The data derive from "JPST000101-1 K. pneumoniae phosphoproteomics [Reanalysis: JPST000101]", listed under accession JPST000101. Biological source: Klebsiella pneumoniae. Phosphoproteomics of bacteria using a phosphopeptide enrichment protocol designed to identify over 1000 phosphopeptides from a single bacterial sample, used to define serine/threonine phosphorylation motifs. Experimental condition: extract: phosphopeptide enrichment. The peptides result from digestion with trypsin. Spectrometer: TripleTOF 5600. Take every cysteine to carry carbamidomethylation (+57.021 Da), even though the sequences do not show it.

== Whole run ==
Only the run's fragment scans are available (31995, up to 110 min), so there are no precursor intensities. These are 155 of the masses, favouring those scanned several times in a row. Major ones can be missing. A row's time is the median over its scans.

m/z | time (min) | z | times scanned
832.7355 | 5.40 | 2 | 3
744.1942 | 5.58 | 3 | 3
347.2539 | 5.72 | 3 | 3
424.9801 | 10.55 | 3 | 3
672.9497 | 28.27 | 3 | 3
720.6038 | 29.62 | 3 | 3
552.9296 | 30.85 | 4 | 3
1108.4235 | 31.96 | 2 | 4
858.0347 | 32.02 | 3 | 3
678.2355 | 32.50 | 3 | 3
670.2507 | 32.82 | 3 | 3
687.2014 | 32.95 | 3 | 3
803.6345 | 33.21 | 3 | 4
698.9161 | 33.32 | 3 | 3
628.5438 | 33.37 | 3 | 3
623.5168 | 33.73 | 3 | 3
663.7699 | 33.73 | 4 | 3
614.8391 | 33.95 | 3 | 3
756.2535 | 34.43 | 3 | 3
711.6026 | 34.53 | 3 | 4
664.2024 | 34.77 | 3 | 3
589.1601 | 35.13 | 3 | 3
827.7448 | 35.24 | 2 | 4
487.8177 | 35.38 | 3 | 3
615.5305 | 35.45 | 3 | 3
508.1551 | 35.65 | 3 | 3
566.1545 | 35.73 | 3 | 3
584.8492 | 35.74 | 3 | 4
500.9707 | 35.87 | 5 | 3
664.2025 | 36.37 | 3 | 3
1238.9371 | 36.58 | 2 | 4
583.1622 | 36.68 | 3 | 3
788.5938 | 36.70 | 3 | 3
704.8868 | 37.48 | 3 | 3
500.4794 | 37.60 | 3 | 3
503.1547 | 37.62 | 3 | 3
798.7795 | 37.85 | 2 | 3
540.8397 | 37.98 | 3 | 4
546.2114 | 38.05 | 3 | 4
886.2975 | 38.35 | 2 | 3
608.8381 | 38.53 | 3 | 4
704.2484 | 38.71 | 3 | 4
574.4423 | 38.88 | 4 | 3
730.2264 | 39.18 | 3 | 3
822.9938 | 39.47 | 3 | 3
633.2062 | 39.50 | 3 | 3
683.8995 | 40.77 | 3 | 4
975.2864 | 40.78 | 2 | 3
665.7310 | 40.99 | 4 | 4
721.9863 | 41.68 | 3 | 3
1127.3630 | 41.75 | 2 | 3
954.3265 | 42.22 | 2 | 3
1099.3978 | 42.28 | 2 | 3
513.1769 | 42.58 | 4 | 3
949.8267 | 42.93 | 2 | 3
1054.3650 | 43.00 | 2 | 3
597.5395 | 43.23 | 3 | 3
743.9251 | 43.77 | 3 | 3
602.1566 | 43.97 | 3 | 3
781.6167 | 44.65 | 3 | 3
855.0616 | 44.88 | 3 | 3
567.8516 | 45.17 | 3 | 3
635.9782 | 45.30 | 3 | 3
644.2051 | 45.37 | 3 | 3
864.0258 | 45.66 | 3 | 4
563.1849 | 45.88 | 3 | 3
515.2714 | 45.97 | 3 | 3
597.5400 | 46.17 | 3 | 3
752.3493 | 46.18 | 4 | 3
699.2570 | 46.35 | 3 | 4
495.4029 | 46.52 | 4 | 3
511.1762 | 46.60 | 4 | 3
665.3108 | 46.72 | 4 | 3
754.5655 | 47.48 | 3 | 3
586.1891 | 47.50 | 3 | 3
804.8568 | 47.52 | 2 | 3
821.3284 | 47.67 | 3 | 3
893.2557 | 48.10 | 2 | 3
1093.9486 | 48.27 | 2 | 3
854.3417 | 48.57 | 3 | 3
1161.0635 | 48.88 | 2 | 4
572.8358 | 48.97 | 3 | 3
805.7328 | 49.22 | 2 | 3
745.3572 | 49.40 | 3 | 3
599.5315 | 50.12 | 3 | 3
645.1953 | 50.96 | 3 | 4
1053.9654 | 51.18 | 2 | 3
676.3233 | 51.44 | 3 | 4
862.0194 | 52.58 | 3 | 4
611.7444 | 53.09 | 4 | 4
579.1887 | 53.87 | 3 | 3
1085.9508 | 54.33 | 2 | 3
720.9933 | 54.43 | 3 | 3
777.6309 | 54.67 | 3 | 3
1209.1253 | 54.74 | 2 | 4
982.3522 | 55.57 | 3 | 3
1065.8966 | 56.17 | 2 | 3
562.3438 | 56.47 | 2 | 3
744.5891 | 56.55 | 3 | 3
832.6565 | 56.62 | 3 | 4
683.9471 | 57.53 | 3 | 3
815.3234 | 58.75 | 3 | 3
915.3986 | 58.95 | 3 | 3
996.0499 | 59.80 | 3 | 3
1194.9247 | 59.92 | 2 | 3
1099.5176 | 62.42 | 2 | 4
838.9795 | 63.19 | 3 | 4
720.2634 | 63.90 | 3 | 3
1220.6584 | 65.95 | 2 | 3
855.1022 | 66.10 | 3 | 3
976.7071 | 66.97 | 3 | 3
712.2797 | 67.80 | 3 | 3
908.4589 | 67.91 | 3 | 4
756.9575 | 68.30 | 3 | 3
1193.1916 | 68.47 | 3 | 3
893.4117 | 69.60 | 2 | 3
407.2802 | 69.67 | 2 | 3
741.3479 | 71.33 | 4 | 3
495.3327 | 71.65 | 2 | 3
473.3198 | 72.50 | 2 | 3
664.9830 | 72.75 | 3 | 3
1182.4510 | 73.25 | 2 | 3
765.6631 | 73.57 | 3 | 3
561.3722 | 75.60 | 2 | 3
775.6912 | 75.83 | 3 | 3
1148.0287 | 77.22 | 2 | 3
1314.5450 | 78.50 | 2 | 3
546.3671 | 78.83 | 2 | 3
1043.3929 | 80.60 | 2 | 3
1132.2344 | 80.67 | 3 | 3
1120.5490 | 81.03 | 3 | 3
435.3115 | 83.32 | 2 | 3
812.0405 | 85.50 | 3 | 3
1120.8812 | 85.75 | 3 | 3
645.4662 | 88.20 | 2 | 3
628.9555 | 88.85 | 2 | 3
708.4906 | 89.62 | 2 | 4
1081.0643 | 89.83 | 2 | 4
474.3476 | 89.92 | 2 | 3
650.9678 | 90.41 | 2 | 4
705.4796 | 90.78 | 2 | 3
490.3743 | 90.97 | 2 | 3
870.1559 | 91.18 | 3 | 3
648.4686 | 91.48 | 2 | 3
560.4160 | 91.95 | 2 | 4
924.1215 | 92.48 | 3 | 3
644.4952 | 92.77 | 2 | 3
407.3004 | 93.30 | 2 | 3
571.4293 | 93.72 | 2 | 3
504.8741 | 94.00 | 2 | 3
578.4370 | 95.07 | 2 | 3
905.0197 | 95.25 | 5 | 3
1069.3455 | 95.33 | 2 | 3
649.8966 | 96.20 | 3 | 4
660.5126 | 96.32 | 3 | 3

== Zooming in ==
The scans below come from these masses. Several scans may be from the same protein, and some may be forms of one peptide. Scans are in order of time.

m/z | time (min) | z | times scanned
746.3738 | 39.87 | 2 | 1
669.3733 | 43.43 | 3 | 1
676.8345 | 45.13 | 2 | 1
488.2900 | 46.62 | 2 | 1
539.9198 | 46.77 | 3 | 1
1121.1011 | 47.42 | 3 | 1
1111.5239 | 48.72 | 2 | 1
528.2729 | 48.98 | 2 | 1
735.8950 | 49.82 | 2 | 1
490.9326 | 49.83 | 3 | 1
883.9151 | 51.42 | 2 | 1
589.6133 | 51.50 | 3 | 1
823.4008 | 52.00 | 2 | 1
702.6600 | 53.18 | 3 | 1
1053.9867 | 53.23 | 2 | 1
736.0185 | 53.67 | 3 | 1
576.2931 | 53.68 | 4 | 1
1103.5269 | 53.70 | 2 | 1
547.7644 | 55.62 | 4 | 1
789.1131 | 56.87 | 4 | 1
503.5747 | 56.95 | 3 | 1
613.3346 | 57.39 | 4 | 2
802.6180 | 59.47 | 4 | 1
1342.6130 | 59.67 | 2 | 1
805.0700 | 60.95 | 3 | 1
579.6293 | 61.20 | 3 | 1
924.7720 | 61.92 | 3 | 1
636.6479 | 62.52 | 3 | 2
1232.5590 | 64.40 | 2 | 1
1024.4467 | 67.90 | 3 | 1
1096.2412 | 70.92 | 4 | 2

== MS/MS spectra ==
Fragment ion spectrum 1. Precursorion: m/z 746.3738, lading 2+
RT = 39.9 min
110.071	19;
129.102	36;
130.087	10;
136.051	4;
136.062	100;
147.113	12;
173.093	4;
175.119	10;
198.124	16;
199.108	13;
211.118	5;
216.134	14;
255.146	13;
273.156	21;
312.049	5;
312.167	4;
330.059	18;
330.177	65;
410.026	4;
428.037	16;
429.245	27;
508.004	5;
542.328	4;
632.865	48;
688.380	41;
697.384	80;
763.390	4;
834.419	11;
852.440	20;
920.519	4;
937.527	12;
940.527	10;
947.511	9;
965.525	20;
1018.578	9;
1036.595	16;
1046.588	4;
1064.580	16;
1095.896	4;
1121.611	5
Matched peaks: 147.113 y1, 852.440 b8, 965.525 b9, 1064.580 b10, 1121.611 b11, 129.102 y1-H2O, 130.087 y1-NH3, 216.134 y2-H3PO4, 273.156 y3-H3PO4, 330.177 y4-H3PO4, 429.245 y5-H3PO4, 542.328 y6-H3PO4, 940.527 y10-H3PO4, 632.865 y13-H3PO4^2, 763.390 b7-H2O, 834.419 b8-H2O, 947.511 b9-H2O, 1046.588 b10-H2O, 199.108 a2, 937.527 a9, 1036.595 a10, 697.384 precursor-H3PO4^2
Matches:
1. EPARPMVAIVGGS[Phospho]K, probability 0.99
Protein: Phosphoglycerate kinase (pgk, A6TDT1)

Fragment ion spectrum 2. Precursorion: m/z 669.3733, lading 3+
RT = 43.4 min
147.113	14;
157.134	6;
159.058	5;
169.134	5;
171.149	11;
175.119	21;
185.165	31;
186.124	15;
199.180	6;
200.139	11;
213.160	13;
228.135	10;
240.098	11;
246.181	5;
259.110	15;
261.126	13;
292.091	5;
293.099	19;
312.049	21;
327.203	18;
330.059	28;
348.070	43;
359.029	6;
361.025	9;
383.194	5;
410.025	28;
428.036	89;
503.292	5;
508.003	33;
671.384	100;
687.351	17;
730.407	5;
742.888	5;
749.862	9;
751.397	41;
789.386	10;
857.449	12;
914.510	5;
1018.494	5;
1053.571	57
Matched peaks: 175.119 y1, 503.292 y4, 671.384 y6, 857.449 y8, 1053.571 y10, 213.160 b2, 327.203 b3, 751.397 b7-NH3, 185.165 a2, 383.194 PVAD internal
Matches:
1. LVNLEQAGKPVADPASLQR, probability 0.90
Protein: Outer membrane protein assembly factor BamC (nlpB, A6TCA0)

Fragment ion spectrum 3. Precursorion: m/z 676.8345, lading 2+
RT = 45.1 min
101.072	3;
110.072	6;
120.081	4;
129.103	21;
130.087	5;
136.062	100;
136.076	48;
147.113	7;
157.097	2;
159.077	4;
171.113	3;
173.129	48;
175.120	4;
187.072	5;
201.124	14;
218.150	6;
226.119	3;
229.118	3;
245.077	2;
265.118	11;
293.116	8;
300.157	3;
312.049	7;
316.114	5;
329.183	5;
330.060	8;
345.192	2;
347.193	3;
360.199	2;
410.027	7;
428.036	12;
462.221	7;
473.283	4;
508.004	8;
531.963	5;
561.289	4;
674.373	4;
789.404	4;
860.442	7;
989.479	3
Matched peaks: 147.113 y1, 218.150 y2, 347.193 y3, 462.221 y4, 561.289 y5, 674.373 y6, 789.404 y7, 860.442 y8, 989.479 y9, 201.124 b2, 129.103 y1-H2O, 130.087 y1-NH3, 329.183 y3-H2O, 173.129 a2, 159.077 AD-CO internal, 187.072 AD internal, 229.118 DL internal, 245.077 DE internal, 265.118 YE-CO internal, 293.116 YE internal, 300.157 ADL internal, 316.114 EAD internal, 136.076 immonium Y
Matches:
1. SLYEADLVDEAK, probability 0.99
Protein: Phosphoglycerate kinase (pgk, A6TDT1)

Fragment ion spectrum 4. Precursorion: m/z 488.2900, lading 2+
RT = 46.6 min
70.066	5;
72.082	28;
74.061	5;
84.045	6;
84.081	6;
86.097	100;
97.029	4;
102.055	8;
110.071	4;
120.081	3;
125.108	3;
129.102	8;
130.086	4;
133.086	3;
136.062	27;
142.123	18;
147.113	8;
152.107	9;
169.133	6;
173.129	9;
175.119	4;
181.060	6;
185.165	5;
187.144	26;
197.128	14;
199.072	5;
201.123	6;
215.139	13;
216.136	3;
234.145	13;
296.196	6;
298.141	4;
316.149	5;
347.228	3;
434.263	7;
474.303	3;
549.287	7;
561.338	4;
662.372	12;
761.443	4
Matched peaks: 147.113 y1, 234.145 y2, 347.228 y3, 434.263 y4, 549.287 y5, 662.372 y6, 761.443 y7, 215.139 b2, 129.102 y1-H2O, 130.086 y1-NH3, 216.136 y2-H2O, 197.128 b2-H2O, 296.196 b3-H2O, 187.144 a2, 173.129 TV-CO internal, 201.123 TV internal, 298.141 LDS-H2O internal, 316.149 LDS internal, 72.082 immonium V, 74.061 immonium T, 84.081 immonium K-NH3, 86.097 immonium L/I
Matches:
1. LTVLDSLSK, probability 0.99
Protein: Phosphoglycerate kinase (pgk, A6TDT1)

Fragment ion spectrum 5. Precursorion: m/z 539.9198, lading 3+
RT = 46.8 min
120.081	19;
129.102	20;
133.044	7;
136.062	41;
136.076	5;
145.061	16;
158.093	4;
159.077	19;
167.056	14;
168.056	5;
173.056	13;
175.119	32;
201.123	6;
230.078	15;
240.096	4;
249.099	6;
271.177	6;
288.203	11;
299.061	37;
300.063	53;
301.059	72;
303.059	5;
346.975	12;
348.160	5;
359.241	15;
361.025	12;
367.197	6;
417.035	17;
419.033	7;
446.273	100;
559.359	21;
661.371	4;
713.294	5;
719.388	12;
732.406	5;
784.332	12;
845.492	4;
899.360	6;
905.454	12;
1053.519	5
Matched peaks: 175.119 y1, 288.203 y2, 359.241 y3, 446.273 y4, 559.359 y5, 719.388 y6, 905.454 y8, 173.056 b2, 230.078 b3, 713.294 b7, 784.332 b8, 899.360 b9, 158.093 y1-NH3, 271.177 y2-NH3, 145.061 a2, 159.077 SA internal, 201.123 IS internal, 120.081 immonium F, 133.044 immonium C(cam)
Matches:
1. DGGAQHFADCISAIR, probability 0.99
Protein: Lipoyl synthase (lipA, A6T689)

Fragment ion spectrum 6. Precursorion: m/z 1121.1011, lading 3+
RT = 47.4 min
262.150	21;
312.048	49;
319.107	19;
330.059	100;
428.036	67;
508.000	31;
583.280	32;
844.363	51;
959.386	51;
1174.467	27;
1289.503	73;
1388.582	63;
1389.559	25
Matched peaks: 262.150 y2, 583.280 y5, 844.363 y7, 959.386 y8, 1174.467 y10, 1289.503 y11, 1388.582 y12, 319.107 b3
Matches:
1. CSADETPVCCCM[Oxidation]DVGTIVDNTDCTASYSR as its M+1 isotope, probability 0.90
Protein: DUF406 family protein (ETE67_23885, A0A483IDS5)

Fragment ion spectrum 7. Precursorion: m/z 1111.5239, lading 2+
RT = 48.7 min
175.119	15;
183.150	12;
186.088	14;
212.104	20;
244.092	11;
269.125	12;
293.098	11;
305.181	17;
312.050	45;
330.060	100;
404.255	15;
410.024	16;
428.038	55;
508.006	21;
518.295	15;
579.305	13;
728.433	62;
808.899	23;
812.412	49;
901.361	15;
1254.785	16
Matched peaks: 305.181 y3, 404.255 y4, 518.295 y5, 728.433 y7, 186.088 b2, 244.092 AGD internal
Matches:
1. NAGDAIM[Oxidation]EVYDGNQPINVASK, probability 0.90
Protein: 3'(2'),5'-bisphosphate nucleotidase CysQ (cysQ, A6THC5)

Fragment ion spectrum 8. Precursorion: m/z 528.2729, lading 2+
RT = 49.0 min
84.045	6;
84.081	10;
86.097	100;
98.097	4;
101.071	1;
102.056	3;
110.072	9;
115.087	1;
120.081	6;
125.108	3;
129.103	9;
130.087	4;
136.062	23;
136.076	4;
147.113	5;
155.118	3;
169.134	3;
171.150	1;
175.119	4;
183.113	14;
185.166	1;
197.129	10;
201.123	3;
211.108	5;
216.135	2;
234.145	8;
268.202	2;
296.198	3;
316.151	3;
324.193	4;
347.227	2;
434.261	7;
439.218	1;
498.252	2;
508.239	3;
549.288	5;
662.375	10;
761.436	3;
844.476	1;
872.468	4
Against scan 4, the neutral mass is about 79.97 Da heavier. Shared peaks include scan 4's y1, y2, y3, y4, y5, y6 and y7.
Matched peaks: 147.113 y1, 234.145 y2, 347.227 y3, 434.261 y4, 549.288 y5, 662.375 y6, 761.436 y7, 129.103 y1-H2O, 130.087 y1-NH3, 216.135 y2-H2O, 844.476 y8-H3PO4, 197.129 b2-H3PO4, 296.198 b3-H3PO4, 183.113 SL-H2O internal, 201.123 SL internal, 316.151 LDS internal, 84.081 immonium K-NH3, 86.097 immonium L/I
Matches:
1. LT[Phospho]VLDSLSK, probability 0.99
Protein: Phosphoglycerate kinase (pgk, A6TDT1)

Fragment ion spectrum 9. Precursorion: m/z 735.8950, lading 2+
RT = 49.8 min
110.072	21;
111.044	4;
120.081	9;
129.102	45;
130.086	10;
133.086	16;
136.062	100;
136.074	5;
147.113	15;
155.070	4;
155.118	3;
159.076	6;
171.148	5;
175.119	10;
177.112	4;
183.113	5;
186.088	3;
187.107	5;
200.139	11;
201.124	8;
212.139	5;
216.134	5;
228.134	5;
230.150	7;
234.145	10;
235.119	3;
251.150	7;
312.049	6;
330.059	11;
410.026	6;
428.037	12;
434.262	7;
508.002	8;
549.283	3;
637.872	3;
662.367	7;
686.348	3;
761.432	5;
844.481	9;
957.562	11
Against scan 8, this peptide measures about 415.24 Da heavier. The peaks in common include that scan's y1, y2, y4, y5, y6 and y7.
Matched peaks: 147.113 y1, 234.145 y2, 434.262 y4, 549.283 y5, 662.367 y6, 761.432 y7, 686.348 y12^2, 187.107 b2, 129.102 y1-H2O, 130.086 y1-NH3, 216.134 y2-H2O, 844.481 y8-H3PO4, 957.562 y9-H3PO4
Matches:
1. VSTKLT[Phospho]VLDSLSK, probability 0.95
2. VST[Phospho]KLTVLDSLSK, probability 0.05
The doubt is over which residue is modified.
Protein: Phosphoglycerate kinase (pgk, A6TDT1)

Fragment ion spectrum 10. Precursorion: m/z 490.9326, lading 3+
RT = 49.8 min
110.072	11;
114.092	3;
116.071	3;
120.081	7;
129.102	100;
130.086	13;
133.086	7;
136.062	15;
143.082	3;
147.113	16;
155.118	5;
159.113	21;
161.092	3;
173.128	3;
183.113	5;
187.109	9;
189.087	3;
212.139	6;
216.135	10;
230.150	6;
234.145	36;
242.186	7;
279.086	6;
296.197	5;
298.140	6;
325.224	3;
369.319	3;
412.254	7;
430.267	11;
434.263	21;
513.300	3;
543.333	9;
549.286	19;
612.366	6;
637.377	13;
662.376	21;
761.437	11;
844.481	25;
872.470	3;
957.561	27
Same neutral mass as scan 9, in a different charge state and at about the same time. Recurring here: that scan's b2, y1, y2, y4, y5, y6 and y7.
Matched peaks: 147.113 y1, 234.145 y2, 434.263 y4, 549.286 y5, 662.376 y6, 761.437 y7, 187.109 b2, 129.102 y1-H2O, 130.086 y1-NH3, 216.135 y2-H2O, 844.481 y8-H3PO4, 957.561 y9-H3PO4, 543.333 y10-H3PO4^2, 637.377 y12-H3PO4^2, 612.366 b6-H3PO4, 159.113 a2, 161.092 ST-CO internal, 189.087 ST internal, 212.139 TK-H2O internal, 230.150 TK internal, 242.186 KL internal, 430.267 STKL internal
Matches:
1. VSTKLT[Phospho]VLDSLSK, probability 0.98
Protein: Phosphoglycerate kinase (pgk, A6TDT1)

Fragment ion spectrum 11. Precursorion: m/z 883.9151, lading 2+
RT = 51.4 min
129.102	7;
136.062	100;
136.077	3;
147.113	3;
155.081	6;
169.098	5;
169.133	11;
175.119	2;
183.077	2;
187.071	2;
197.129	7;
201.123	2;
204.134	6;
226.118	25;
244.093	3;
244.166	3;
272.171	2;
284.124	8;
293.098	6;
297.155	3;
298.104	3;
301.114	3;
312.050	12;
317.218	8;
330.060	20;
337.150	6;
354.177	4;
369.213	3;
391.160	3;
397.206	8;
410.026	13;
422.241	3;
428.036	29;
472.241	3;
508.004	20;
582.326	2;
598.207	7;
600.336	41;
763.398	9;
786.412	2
Matched peaks: 147.113 y1, 204.134 y2, 317.218 y3, 600.336 y6, 763.398 y7, 129.102 y1-H2O, 582.326 y6-H2O, 183.077 b2-H2O, 298.104 b3-H2O, 598.207 b6-H2O, 244.093 ADG internal, 284.124 PGE internal, 301.114 DGQ internal, 391.160 QDF internal, 397.206 PGEL internal, 136.077 immonium Y
Matches:
1. EADGQDFQLYPGELGK, probability 0.90
Protein: Probable Fe(2+)-trafficking protein (KPN78578_33300, A6TDX0)

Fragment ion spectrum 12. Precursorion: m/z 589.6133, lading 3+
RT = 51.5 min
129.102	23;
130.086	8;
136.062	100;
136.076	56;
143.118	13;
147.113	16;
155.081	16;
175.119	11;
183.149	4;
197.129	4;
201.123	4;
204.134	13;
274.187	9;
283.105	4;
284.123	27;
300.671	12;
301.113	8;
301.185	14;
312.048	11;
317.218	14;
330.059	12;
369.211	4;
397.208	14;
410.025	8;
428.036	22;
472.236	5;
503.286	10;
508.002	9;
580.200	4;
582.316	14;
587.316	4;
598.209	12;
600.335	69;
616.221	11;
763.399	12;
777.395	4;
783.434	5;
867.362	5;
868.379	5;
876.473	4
Same neutral mass as scan 11, in a different charge state and at about the same time. Shared peaks include scan 11's y1, y2, y3, y6 and y7.
Matched peaks: 147.113 y1, 204.134 y2, 317.218 y3, 503.286 y5, 600.335 y6, 300.671 y6^2, 763.399 y7, 616.221 b6, 129.102 y1-H2O, 130.086 y1-NH3, 598.209 b6-H2O, 155.081 PG internal, 284.123 PGE internal, 301.113 DGQ internal, 397.208 PGEL internal, 136.076 immonium Y
Matches:
1. EADGQDFQLYPGELGK, probability 0.99
Protein: Probable Fe(2+)-trafficking protein (KPN78578_33300, A6TDX0)

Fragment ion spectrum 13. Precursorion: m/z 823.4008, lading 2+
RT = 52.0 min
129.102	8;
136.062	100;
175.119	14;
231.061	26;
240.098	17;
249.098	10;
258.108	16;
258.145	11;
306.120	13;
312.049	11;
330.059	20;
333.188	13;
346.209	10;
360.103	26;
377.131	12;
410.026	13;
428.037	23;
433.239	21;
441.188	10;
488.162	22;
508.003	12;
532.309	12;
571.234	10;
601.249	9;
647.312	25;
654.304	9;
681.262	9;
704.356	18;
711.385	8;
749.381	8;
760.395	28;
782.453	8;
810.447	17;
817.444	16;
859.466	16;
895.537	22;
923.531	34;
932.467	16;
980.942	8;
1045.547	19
Matched peaks: 346.209 y3, 433.239 y4, 532.309 y5, 704.356 y7, 817.444 y8, 932.467 y9, 1045.547 y10, 231.061 b2, 360.103 b3, 488.162 b4, 601.249 b5, 129.102 y1-H2O, 258.145 y2-NH3
Matches:
1. DDEQILDLGDVSAQK, probability 0.99
Protein: Phosphoglycerate kinase (pgk, A6TDT1)

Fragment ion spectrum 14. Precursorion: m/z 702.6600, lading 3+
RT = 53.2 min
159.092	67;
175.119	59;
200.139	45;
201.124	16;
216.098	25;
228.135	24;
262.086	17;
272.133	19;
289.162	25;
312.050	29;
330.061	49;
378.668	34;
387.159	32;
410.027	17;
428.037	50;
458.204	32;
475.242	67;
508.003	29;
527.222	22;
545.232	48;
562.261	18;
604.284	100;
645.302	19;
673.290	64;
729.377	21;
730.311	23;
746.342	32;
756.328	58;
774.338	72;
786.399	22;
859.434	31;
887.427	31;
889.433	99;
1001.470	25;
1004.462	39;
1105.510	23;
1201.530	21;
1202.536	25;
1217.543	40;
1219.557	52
Matched peaks: 175.119 y1, 289.162 y2, 475.242 y3, 604.284 y4, 889.433 y6, 1004.462 y7, 1105.510 y8, 1219.557 y9, 272.133 b2, 387.159 b3, 458.204 b4, 545.232 b5, 673.290 b6, 774.338 b7, 887.427 b8, 1001.470 b9, 1217.543 b11, 1201.530 y9-H2O, 1202.536 y9-NH3, 527.222 b5-H2O, 756.328 b7-H2O, 378.668 b7-H2O^2, 746.342 a7, 859.434 a8, 200.139 LN-CO internal, 216.098 SQ internal, 228.135 LN internal, 159.092 immonium W
Matches:
1. RDDASQTLNTDWVEWNR, probability 0.99
Protein: Outer membrane protein assembly factor BamC (nlpB, A6TCA0)

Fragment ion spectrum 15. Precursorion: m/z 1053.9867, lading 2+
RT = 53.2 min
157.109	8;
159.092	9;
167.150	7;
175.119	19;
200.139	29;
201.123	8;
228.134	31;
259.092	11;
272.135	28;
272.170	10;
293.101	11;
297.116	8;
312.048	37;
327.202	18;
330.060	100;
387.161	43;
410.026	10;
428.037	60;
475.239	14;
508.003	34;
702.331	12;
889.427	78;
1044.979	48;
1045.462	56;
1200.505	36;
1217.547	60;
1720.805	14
Matched peaks: 175.119 y1, 475.239 y3, 889.427 y6, 272.135 b2, 387.161 b3, 1217.547 b11, 157.109 y1-H2O, 1200.505 b11-NH3, 1044.979 precursor-NH3^2, 200.139 LN-CO internal, 228.134 LN internal, 159.092 immonium W
Matches:
1. RDDASQTLNTDWVEWNR as its M+1 isotope, probability 0.90
Protein: Outer membrane protein assembly factor BamC (nlpB, A6TCA0)

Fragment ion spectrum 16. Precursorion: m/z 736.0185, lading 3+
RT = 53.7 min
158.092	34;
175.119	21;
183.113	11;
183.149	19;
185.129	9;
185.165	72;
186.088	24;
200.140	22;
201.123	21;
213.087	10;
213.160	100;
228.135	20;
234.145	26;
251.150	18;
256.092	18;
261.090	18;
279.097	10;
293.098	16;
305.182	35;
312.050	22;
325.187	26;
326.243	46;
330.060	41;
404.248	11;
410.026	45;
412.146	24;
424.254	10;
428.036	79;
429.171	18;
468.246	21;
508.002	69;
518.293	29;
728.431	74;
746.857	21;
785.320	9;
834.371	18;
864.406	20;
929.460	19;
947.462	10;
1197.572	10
Against scan 7, this peptide measures about 16.00 Da lighter. Recurring here: scan 7's b2, y3, y4, y5 and y7.
Matched peaks: 234.145 y2, 305.182 y3, 404.248 y4, 518.293 y5, 728.431 y7, 186.088 b2, 429.171 b5, 412.146 b5-NH3, 785.320 b8-NH3, 158.092 a2, 325.187 PIN internal, 424.254 PINV internal
Matches:
1. NAGDAIMEVYDGNQPINVASK, probability 0.90
Protein: 3'(2'),5'-bisphosphate nucleotidase CysQ (cysQ, A6THC5)

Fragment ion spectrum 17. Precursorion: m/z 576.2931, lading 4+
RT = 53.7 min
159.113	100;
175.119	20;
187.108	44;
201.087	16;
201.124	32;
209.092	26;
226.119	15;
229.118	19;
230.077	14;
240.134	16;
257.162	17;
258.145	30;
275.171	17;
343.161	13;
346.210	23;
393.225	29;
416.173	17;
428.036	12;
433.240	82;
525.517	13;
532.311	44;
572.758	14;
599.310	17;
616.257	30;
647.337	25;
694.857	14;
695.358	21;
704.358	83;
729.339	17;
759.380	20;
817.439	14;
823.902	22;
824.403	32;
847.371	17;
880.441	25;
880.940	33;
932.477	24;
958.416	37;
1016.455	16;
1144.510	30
Against scan 13, the neutral mass is about 656.36 Da heavier. Shared peaks include scan 13's y3, y4, y5, y7, y8 and y9. Shifted by that mass: that scan's b3 to 1016.455 (b9 here), b4 to 1144.510 (b10 here).
Matched peaks: 275.171 y2, 346.210 y3, 433.240 y4, 532.311 y5, 647.337 y6, 704.358 y7, 817.439 y8, 932.477 y9, 187.108 b2, 416.173 b4, 1016.455 b9, 1144.510 b10, 572.758 b10^2, 257.162 y2-H2O, 258.145 y2-NH3, 159.113 a2, 201.124 DI-CO internal, 229.118 DI internal, 230.077 ND internal, 343.161 NDI internal
Matches:
1. SVNDIKDDEQILDLGDVSAQK, probability 0.99
Protein: Phosphoglycerate kinase (pgk, A6TDT1)

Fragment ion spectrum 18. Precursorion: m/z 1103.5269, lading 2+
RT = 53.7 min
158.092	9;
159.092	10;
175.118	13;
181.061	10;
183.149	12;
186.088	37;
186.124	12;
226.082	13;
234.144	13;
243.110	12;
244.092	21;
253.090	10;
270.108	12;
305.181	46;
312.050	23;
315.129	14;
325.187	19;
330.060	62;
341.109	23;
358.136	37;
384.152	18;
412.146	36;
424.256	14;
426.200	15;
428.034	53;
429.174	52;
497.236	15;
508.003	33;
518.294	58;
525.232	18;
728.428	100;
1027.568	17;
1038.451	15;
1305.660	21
The same neutral mass as scan 16, in a different charge state and at about the same time. The peaks in common include scan 16's b2, b5, y2, y3, y5 and y7.
Matched peaks: 234.144 y2, 305.181 y3, 518.294 y5, 728.428 y7, 1027.568 y10, 1305.660 y12, 186.088 b2, 243.110 b3, 358.136 b4, 429.174 b5, 226.082 b3-NH3, 341.109 b4-NH3, 412.146 b5-NH3, 525.232 b6-NH3, 158.092 a2, 244.092 AGD internal, 315.129 AGDA internal, 325.187 PIN internal, 424.256 PINV internal
Matches:
1. NAGDAIMEVYDGNQPINVASK, probability 0.99
Protein: 3'(2'),5'-bisphosphate nucleotidase CysQ (cysQ, A6THC5)

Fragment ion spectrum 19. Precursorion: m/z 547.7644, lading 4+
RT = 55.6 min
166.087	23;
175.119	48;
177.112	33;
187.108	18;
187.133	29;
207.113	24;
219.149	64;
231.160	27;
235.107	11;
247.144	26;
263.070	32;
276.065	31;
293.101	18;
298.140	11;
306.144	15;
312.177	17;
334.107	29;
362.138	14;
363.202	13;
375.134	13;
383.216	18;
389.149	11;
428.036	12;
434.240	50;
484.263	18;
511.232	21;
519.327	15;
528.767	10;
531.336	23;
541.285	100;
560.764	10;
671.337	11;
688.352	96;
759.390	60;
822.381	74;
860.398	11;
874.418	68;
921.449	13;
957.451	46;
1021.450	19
Matched peaks: 175.119 y1, 312.177 y2, 383.216 y3, 484.263 y4, 541.285 y5, 688.352 y6, 759.390 y7, 874.418 y8, 1021.450 y9, 511.232 y9^2, 560.764 y10^2, 363.202 b3, 434.240 b4, 822.381 b7, 921.449 b8, 957.451 y9-CH4SO, 528.767 y10-CH4SO^2, 207.113 YA-CO internal, 219.149 VF-CO internal, 235.107 YA internal, 247.144 VF internal, 263.070 M[Oxidation]D internal, 276.065 CD internal, 306.144 YAA internal, 334.107 M[Oxidation]DA internal, 362.138 VM[Oxidation]D internal, 375.134 CDV internal, 389.149 LCD internal
Matches:
1. KYAALCDVFVM[Oxidation]DAFGTAHR, probability 0.99
Protein: Phosphoglycerate kinase (pgk, A6TDT1)

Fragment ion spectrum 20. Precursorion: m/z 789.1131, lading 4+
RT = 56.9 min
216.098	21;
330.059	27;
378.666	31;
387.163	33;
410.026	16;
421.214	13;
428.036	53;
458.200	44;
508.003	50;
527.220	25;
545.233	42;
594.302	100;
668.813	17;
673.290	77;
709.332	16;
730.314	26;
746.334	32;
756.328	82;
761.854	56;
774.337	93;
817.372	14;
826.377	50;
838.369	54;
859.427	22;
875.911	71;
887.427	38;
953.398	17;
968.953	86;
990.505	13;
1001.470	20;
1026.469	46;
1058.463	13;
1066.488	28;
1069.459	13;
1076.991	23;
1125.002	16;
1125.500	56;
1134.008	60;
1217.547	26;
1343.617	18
Against scan 14, the neutral mass is about 1047.47 Da heavier. Shared peaks include scan 14's b3, b4, b5, b6, b7, b8, b9 and b11.
Matched peaks: 594.302 y4, 709.332 y5, 838.369 y6, 953.398 y7, 1066.488 y8, 668.813 y10^2, 761.854 y11^2, 826.377 y12^2, 875.911 y13^2, 968.953 y14^2, 1026.469 y15^2, 1076.991 y16^2, 1134.008 y17^2, 387.163 b3, 458.200 b4, 545.233 b5, 673.290 b6, 774.337 b7, 887.427 b8, 1001.470 b9, 1217.547 b11, 817.372 y12-H2O^2, 1125.002 y17-H2O^2, 1125.500 y17-NH3^2, 527.220 b5-H2O, 378.666 b7-H2O^2, 859.427 a8, 216.098 SQ internal
Matches:
1. RDDASQTLNTDWVEWNRLDEDQQYR, probability 0.99
Protein: Outer membrane protein assembly factor BamC (nlpB, A6TCA0)

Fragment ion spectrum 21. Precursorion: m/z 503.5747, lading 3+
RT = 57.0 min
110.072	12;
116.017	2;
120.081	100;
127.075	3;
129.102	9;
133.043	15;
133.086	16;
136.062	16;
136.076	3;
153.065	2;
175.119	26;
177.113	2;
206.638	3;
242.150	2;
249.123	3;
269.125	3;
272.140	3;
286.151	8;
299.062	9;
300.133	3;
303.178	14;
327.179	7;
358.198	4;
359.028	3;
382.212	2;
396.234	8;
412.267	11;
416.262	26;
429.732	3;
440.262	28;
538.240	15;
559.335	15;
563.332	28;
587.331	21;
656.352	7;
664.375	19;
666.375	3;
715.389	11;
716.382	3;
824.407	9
Matched peaks: 175.119 y1, 303.178 y2, 416.262 y3, 563.332 y4, 664.375 y5, 824.407 y6, 538.240 b4, 286.151 y2-NH3, 327.179 b3-H3PO4, 440.262 b4-H3PO4, 587.331 b5-H3PO4, 242.150 LQ internal, 249.123 TF internal, 120.081 immonium F, 133.043 immonium C(cam)
Matches:
1. S[Phospho]RTIFCTFLQR, probability 0.65
2. SRT[Phospho]IFCTFLQR, probability 0.35
The doubt is over which residue is modified.
Protein: Probable Fe(2+)-trafficking protein (KPN78578_33300, A6TDX0)

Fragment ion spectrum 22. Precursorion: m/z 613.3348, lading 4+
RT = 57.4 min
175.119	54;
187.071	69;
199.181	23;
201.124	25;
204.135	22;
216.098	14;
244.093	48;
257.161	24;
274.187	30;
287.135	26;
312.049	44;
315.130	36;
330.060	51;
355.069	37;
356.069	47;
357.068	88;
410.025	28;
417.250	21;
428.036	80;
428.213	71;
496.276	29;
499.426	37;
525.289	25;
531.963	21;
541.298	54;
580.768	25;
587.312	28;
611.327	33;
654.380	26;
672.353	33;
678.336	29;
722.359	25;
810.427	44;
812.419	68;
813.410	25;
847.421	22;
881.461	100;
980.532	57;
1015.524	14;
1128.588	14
Matched peaks: 204.135 y2, 417.250 y4, 611.327 y6, 810.427 y8, 881.461 y9, 980.532 y10, 428.213 b4, 541.298 b5, 654.380 b6, 722.359 y7-NH3, 812.419 y17-NH3^2, 287.135 ANT internal, 315.130 ADQ internal
Matches:
1. IADQLIVGGGIANTFVAAQGHNVGK, probability 0.90
Protein: Phosphoglycerate kinase (pgk, A6TDT1)

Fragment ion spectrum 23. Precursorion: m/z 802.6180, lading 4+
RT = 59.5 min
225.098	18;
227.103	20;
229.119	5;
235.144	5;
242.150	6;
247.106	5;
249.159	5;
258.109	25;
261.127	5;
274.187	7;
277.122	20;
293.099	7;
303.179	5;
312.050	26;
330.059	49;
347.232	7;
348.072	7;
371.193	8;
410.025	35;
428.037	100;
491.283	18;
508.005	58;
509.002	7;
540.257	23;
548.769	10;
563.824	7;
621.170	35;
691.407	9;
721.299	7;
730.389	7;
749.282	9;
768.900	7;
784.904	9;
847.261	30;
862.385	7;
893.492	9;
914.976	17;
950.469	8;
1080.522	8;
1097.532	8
Matched peaks: 347.232 y3, 491.283 y5, 691.407 y7, 893.492 y9, 225.098 b2, 621.170 b5, 847.261 b7, 784.904 y15-NH3^2, 749.282 b7-H3PO4, 862.385 b8-H3PO4, 371.193 ELQ internal
Matches:
1. SHS[Phospho]NDPELQEYLEQLGEHQTTSIGSSLK, probability 0.80
2. S[Phospho]HSNDPELQEYLEQLGEHQTTSIGSSLK, probability 0.05
The doubt is over which residue is modified.
Protein: 3'(2'),5'-bisphosphate nucleotidase CysQ (cysQ, A6THC5)

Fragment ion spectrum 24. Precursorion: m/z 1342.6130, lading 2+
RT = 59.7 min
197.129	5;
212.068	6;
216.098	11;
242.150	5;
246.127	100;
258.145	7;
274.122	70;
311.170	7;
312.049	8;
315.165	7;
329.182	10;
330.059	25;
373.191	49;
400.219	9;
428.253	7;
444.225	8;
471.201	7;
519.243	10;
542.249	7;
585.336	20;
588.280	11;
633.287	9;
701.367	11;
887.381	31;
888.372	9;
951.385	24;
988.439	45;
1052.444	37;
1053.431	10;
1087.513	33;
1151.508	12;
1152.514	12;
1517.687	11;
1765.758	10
Matched peaks: 519.243 y4, 633.287 y5, 951.385 y8, 1052.444 y9, 1151.508 y10, 1765.758 y16, 274.122 b2, 373.191 b3, 588.280 b5, 701.367 b6, 258.145 y2-H2O, 887.381 y8-CH4SO, 988.439 y9-CH4SO, 1087.513 b10-H2O, 246.127 a2, 216.098 SQ internal, 242.150 QL internal, 311.170 SQL-H2O internal, 315.165 VSQ internal, 329.182 SQL internal, 400.219 SQLA internal, 428.253 IVSQ internal, 1152.514 y10 isotope
Matches:
1. CIVSQLAFADGEEIVTGNM[Oxidation]NNEEK, probability 0.90
Protein: Conserved hypothetical signal peptide protein (NCTC204_06892, A0A2X1Q645)

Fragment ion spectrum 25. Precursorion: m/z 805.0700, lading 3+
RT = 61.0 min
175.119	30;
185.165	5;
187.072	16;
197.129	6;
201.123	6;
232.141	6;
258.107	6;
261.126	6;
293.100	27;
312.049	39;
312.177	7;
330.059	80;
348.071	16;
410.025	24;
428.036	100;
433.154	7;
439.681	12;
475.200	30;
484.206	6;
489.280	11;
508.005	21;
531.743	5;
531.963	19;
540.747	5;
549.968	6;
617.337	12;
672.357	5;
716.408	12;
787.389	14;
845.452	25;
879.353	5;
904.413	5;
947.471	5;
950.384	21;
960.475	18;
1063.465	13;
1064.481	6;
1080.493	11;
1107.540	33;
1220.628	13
Matched peaks: 175.119 y1, 232.141 y2, 489.280 y5, 617.337 y6, 716.408 y7, 845.452 y8, 960.475 y9, 1107.540 y10, 1220.628 y11, 484.206 b8^2, 1080.493 b9, 540.747 b9^2, 879.353 b7-NH3, 439.681 b7-H2O^2, 950.384 b8-NH3, 475.200 b8-H2O^2, 1063.465 b9-NH3, 531.743 b9-H2O^2
Matches:
1. QLCDQHNALLIFDEVQTGVGR, probability 0.99
Protein: Acetylornithine/succinyldiaminopimelate aminotransferase (astC_3, A0A2X3ELI4)

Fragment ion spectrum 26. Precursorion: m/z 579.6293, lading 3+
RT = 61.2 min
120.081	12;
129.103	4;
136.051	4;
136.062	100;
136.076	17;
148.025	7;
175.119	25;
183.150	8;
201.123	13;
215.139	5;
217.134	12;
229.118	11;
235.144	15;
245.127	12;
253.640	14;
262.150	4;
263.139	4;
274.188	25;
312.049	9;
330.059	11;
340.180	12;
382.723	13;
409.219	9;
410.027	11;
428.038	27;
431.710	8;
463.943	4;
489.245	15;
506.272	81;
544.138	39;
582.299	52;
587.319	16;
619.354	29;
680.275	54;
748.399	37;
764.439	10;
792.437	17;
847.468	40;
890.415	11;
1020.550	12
Matched peaks: 175.119 y1, 262.150 y2, 409.219 y3, 506.272 y4, 253.640 y4^2, 619.354 y5, 748.399 y6, 847.468 y7, 680.275 b5, 890.415 b7, 245.127 y2-NH3, 489.245 y4-NH3, 582.299 b5-H3PO4, 340.180 b6-H3PO4^2, 792.437 b7-H3PO4, 1020.550 b9-H3PO4, 201.123 VE-CO internal, 229.118 VE internal, 120.081 immonium F
Matches:
1. S[Phospho]ELRNPLVELPFSR, probability 0.99
Protein: Metallo-beta-lactamase domain protein (NCTC5052_05052, A0A377Y611)

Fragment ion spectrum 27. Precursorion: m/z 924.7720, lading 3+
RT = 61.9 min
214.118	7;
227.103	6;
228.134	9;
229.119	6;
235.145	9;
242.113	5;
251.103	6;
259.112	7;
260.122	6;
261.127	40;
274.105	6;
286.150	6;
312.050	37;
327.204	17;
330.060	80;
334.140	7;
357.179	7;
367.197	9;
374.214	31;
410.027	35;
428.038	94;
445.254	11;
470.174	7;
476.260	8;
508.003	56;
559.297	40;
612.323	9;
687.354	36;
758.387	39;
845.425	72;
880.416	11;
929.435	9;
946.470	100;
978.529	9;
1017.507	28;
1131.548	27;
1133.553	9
Matched peaks: 374.214 y3, 445.254 y4, 559.297 y5, 687.354 y6, 758.387 y7, 845.425 y8, 946.470 y9, 1017.507 y10, 1131.548 y11, 251.103 b2, 880.416 b8, 286.150 y2-NH3, 929.435 y9-NH3, 334.140 b3-H2O, 214.118 NV internal, 228.134 LN internal, 229.119 LD internal, 242.113 STA-H2O internal, 260.122 STA internal, 274.105 SEG internal, 327.204 LNV internal
Matches:
1. YSTAMLNVISEGLDM[Oxidation]NATSAQNAAQR, probability 0.75
2. YSTAM[Oxidation]LNVISEGLDMNATSAQNAAQR, probability 0.10
The doubt is over which residue is modified.
Protein: Outer membrane protein assembly factor BamC (nlpB, A6TCA0)

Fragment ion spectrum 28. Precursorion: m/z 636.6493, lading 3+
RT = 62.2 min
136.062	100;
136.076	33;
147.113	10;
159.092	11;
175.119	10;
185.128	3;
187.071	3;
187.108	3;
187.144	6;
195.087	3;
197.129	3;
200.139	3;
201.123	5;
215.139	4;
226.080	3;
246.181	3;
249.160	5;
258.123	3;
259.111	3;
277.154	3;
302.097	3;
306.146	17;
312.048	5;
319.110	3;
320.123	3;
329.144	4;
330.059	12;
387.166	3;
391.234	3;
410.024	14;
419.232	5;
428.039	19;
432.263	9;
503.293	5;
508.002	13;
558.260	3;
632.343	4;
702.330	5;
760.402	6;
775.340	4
Matched peaks: 147.113 y1, 246.181 y2, 432.263 y3, 503.293 y4, 632.343 y5, 760.402 y6, 306.146 b3, 419.232 b4, 391.234 a4, 329.144 QEA internal, 387.166 EAW internal, 136.076 immonium Y, 159.092 immonium W
Matches:
1. AAYLIDDASDIQEAWVK, probability 0.99
Protein: 4-hydroxy-3-methylbut-2-enyl diphosphate reductase (ispH, A6T4G3)

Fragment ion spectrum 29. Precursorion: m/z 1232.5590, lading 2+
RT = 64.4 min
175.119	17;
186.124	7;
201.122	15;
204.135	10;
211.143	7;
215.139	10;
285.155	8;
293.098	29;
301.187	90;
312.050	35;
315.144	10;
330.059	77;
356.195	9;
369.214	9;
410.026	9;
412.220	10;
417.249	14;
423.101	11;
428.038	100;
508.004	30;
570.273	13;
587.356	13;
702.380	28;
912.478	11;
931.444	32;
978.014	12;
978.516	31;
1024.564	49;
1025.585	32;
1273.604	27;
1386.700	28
Matched peaks: 175.119 y1, 417.249 y3, 587.356 y5, 702.380 y6, 931.444 y8, 1273.604 y11, 1386.700 y12, 215.139 a2, 315.144 AGW internal, 423.101 M[Oxidation]CD internal
Matches:
1. ELAGWM[Oxidation]CDVLDNINDDAVIER, probability 0.90
Protein: Serine hydroxymethyltransferase (glyA, A6TCG5)

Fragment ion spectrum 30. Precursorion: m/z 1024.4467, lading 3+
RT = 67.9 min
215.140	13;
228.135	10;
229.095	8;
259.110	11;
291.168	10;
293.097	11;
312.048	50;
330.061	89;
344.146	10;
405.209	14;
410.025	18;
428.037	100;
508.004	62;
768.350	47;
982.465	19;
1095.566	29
Matched peaks: 291.168 y3, 405.209 y4, 768.350 y7, 982.465 y9, 1095.566 y10, 344.146 b3, 229.095 NGG internal
Matches:
1. LDDWDGDSDIDCEINGGVLTISFENGSK, probability 0.60
Protein: Iron-sulfur cluster assembly protein CyaY (cyaY, A6TGJ0), if the peptide is right

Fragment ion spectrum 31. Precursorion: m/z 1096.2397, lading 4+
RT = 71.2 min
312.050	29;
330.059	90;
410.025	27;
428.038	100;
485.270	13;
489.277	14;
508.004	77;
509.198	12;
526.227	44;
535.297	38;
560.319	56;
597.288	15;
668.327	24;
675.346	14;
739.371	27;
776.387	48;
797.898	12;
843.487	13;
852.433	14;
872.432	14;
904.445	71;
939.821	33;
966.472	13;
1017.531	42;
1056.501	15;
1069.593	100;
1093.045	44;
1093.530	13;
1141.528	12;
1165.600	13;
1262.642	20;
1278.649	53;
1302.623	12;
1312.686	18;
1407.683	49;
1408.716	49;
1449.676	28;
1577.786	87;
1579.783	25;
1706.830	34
Matched peaks: none
Matches: unassigned

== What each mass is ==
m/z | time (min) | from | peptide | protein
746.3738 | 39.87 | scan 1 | EPARPMVAIVGGS[Phospho]K | pgk
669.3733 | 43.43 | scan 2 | LVNLEQAGKPVADPASLQR | nlpB
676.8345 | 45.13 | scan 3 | SLYEADLVDEAK | pgk
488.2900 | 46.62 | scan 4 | LTVLDSLSK | pgk
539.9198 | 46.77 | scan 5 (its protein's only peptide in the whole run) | DGGAQHFADCISAIR | lipA (rests on one peptide)
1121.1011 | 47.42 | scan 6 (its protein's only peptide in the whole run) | CSADETPVCCCM[Oxidation]DVGTIVDNTDCTASYSR as its M+1 isotope | DUF406 family protein (A0A483IDS5) (rests on one peptide)
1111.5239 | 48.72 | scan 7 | NAGDAIM[Oxidation]EVYDGNQPINVASK | cysQ
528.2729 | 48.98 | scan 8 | LT[Phospho]VLDSLSK | pgk
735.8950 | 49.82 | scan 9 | VSTKLT[Phospho]VLDSLSK (site uncertain) | pgk
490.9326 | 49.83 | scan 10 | VSTKLT[Phospho]VLDSLSK | pgk
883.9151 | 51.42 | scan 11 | EADGQDFQLYPGELGK | KPN78578_33300
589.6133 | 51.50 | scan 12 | EADGQDFQLYPGELGK | KPN78578_33300
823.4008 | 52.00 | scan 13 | DDEQILDLGDVSAQK | pgk
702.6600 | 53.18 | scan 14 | RDDASQTLNTDWVEWNR | nlpB
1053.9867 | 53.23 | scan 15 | RDDASQTLNTDWVEWNR as its M+1 isotope | nlpB
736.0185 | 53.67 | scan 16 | NAGDAIMEVYDGNQPINVASK | cysQ
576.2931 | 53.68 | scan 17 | SVNDIKDDEQILDLGDVSAQK | pgk
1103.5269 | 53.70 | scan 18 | NAGDAIMEVYDGNQPINVASK | cysQ
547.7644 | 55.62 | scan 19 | KYAALCDVFVM[Oxidation]DAFGTAHR | pgk
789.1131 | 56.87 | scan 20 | RDDASQTLNTDWVEWNRLDEDQQYR | nlpB
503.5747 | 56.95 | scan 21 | S[Phospho]RTIFCTFLQR (site uncertain) | KPN78578_33300
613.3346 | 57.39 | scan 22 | IADQLIVGGGIANTFVAAQGHNVGK | pgk
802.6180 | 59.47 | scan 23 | SHS[Phospho]NDPELQEYLEQLGEHQTTSIGSSLK (site uncertain) | cysQ
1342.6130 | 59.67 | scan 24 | CIVSQLAFADGEEIVTGNM[Oxidation]NNEEK | Conserved hypothetical signal peptide protein (A0A2X1Q645)
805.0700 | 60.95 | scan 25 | QLCDQHNALLIFDEVQTGVGR | Acetylornithine/succinyldiaminopimelate aminotransferase (A0A2X3ELI4)
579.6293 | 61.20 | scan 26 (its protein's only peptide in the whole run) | S[Phospho]ELRNPLVELPFSR | Metallo-beta-lactamase domain protein (A0A377Y611) (rests on one peptide)
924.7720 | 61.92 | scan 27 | YSTAMLNVISEGLDM[Oxidation]NATSAQNAAQR (site uncertain) | nlpB
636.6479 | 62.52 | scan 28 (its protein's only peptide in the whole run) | AAYLIDDASDIQEAWVK | ispH (rests on one peptide)
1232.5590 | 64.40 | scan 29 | ELAGWM[Oxidation]CDVLDNINDDAVIER | glyA
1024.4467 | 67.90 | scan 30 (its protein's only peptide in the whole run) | LDDWDGDSDIDCEINGGVLTISFENGSK (uncertain) | cyaY, if the peptide is right (rests on one peptide)
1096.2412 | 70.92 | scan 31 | unlabelled | -

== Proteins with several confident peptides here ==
- Scans 1, 3, 4, 8, 9, 10, 13, 17, 19 and 22: 8 peptides of Phosphoglycerate kinase (pgk, A6TDT1). These scans cover residues 123-141, 175-238 and 268-288 of its 382 residues.
- Scans 2, 14, 15, 20 and 27: 4 peptides of Outer membrane protein assembly factor BamC (nlpB, A6TCA0). These scans cover residues 134-158 and 178-222 of its 344 residues.
- Scans 7, 16, 18 and 23: 2 peptides of 3'(2'),5'-bisphosphate nucleotidase CysQ (cysQ, A6THC5). These scans cover residues 11-31 and 157-184 of its 247 residues.
- Scans 11, 12 and 21: 2 peptides of Probable Fe(2+)-trafficking protein (KPN78578_33300, A6TDX0). These scans cover residues 2-28 of its 91 residues.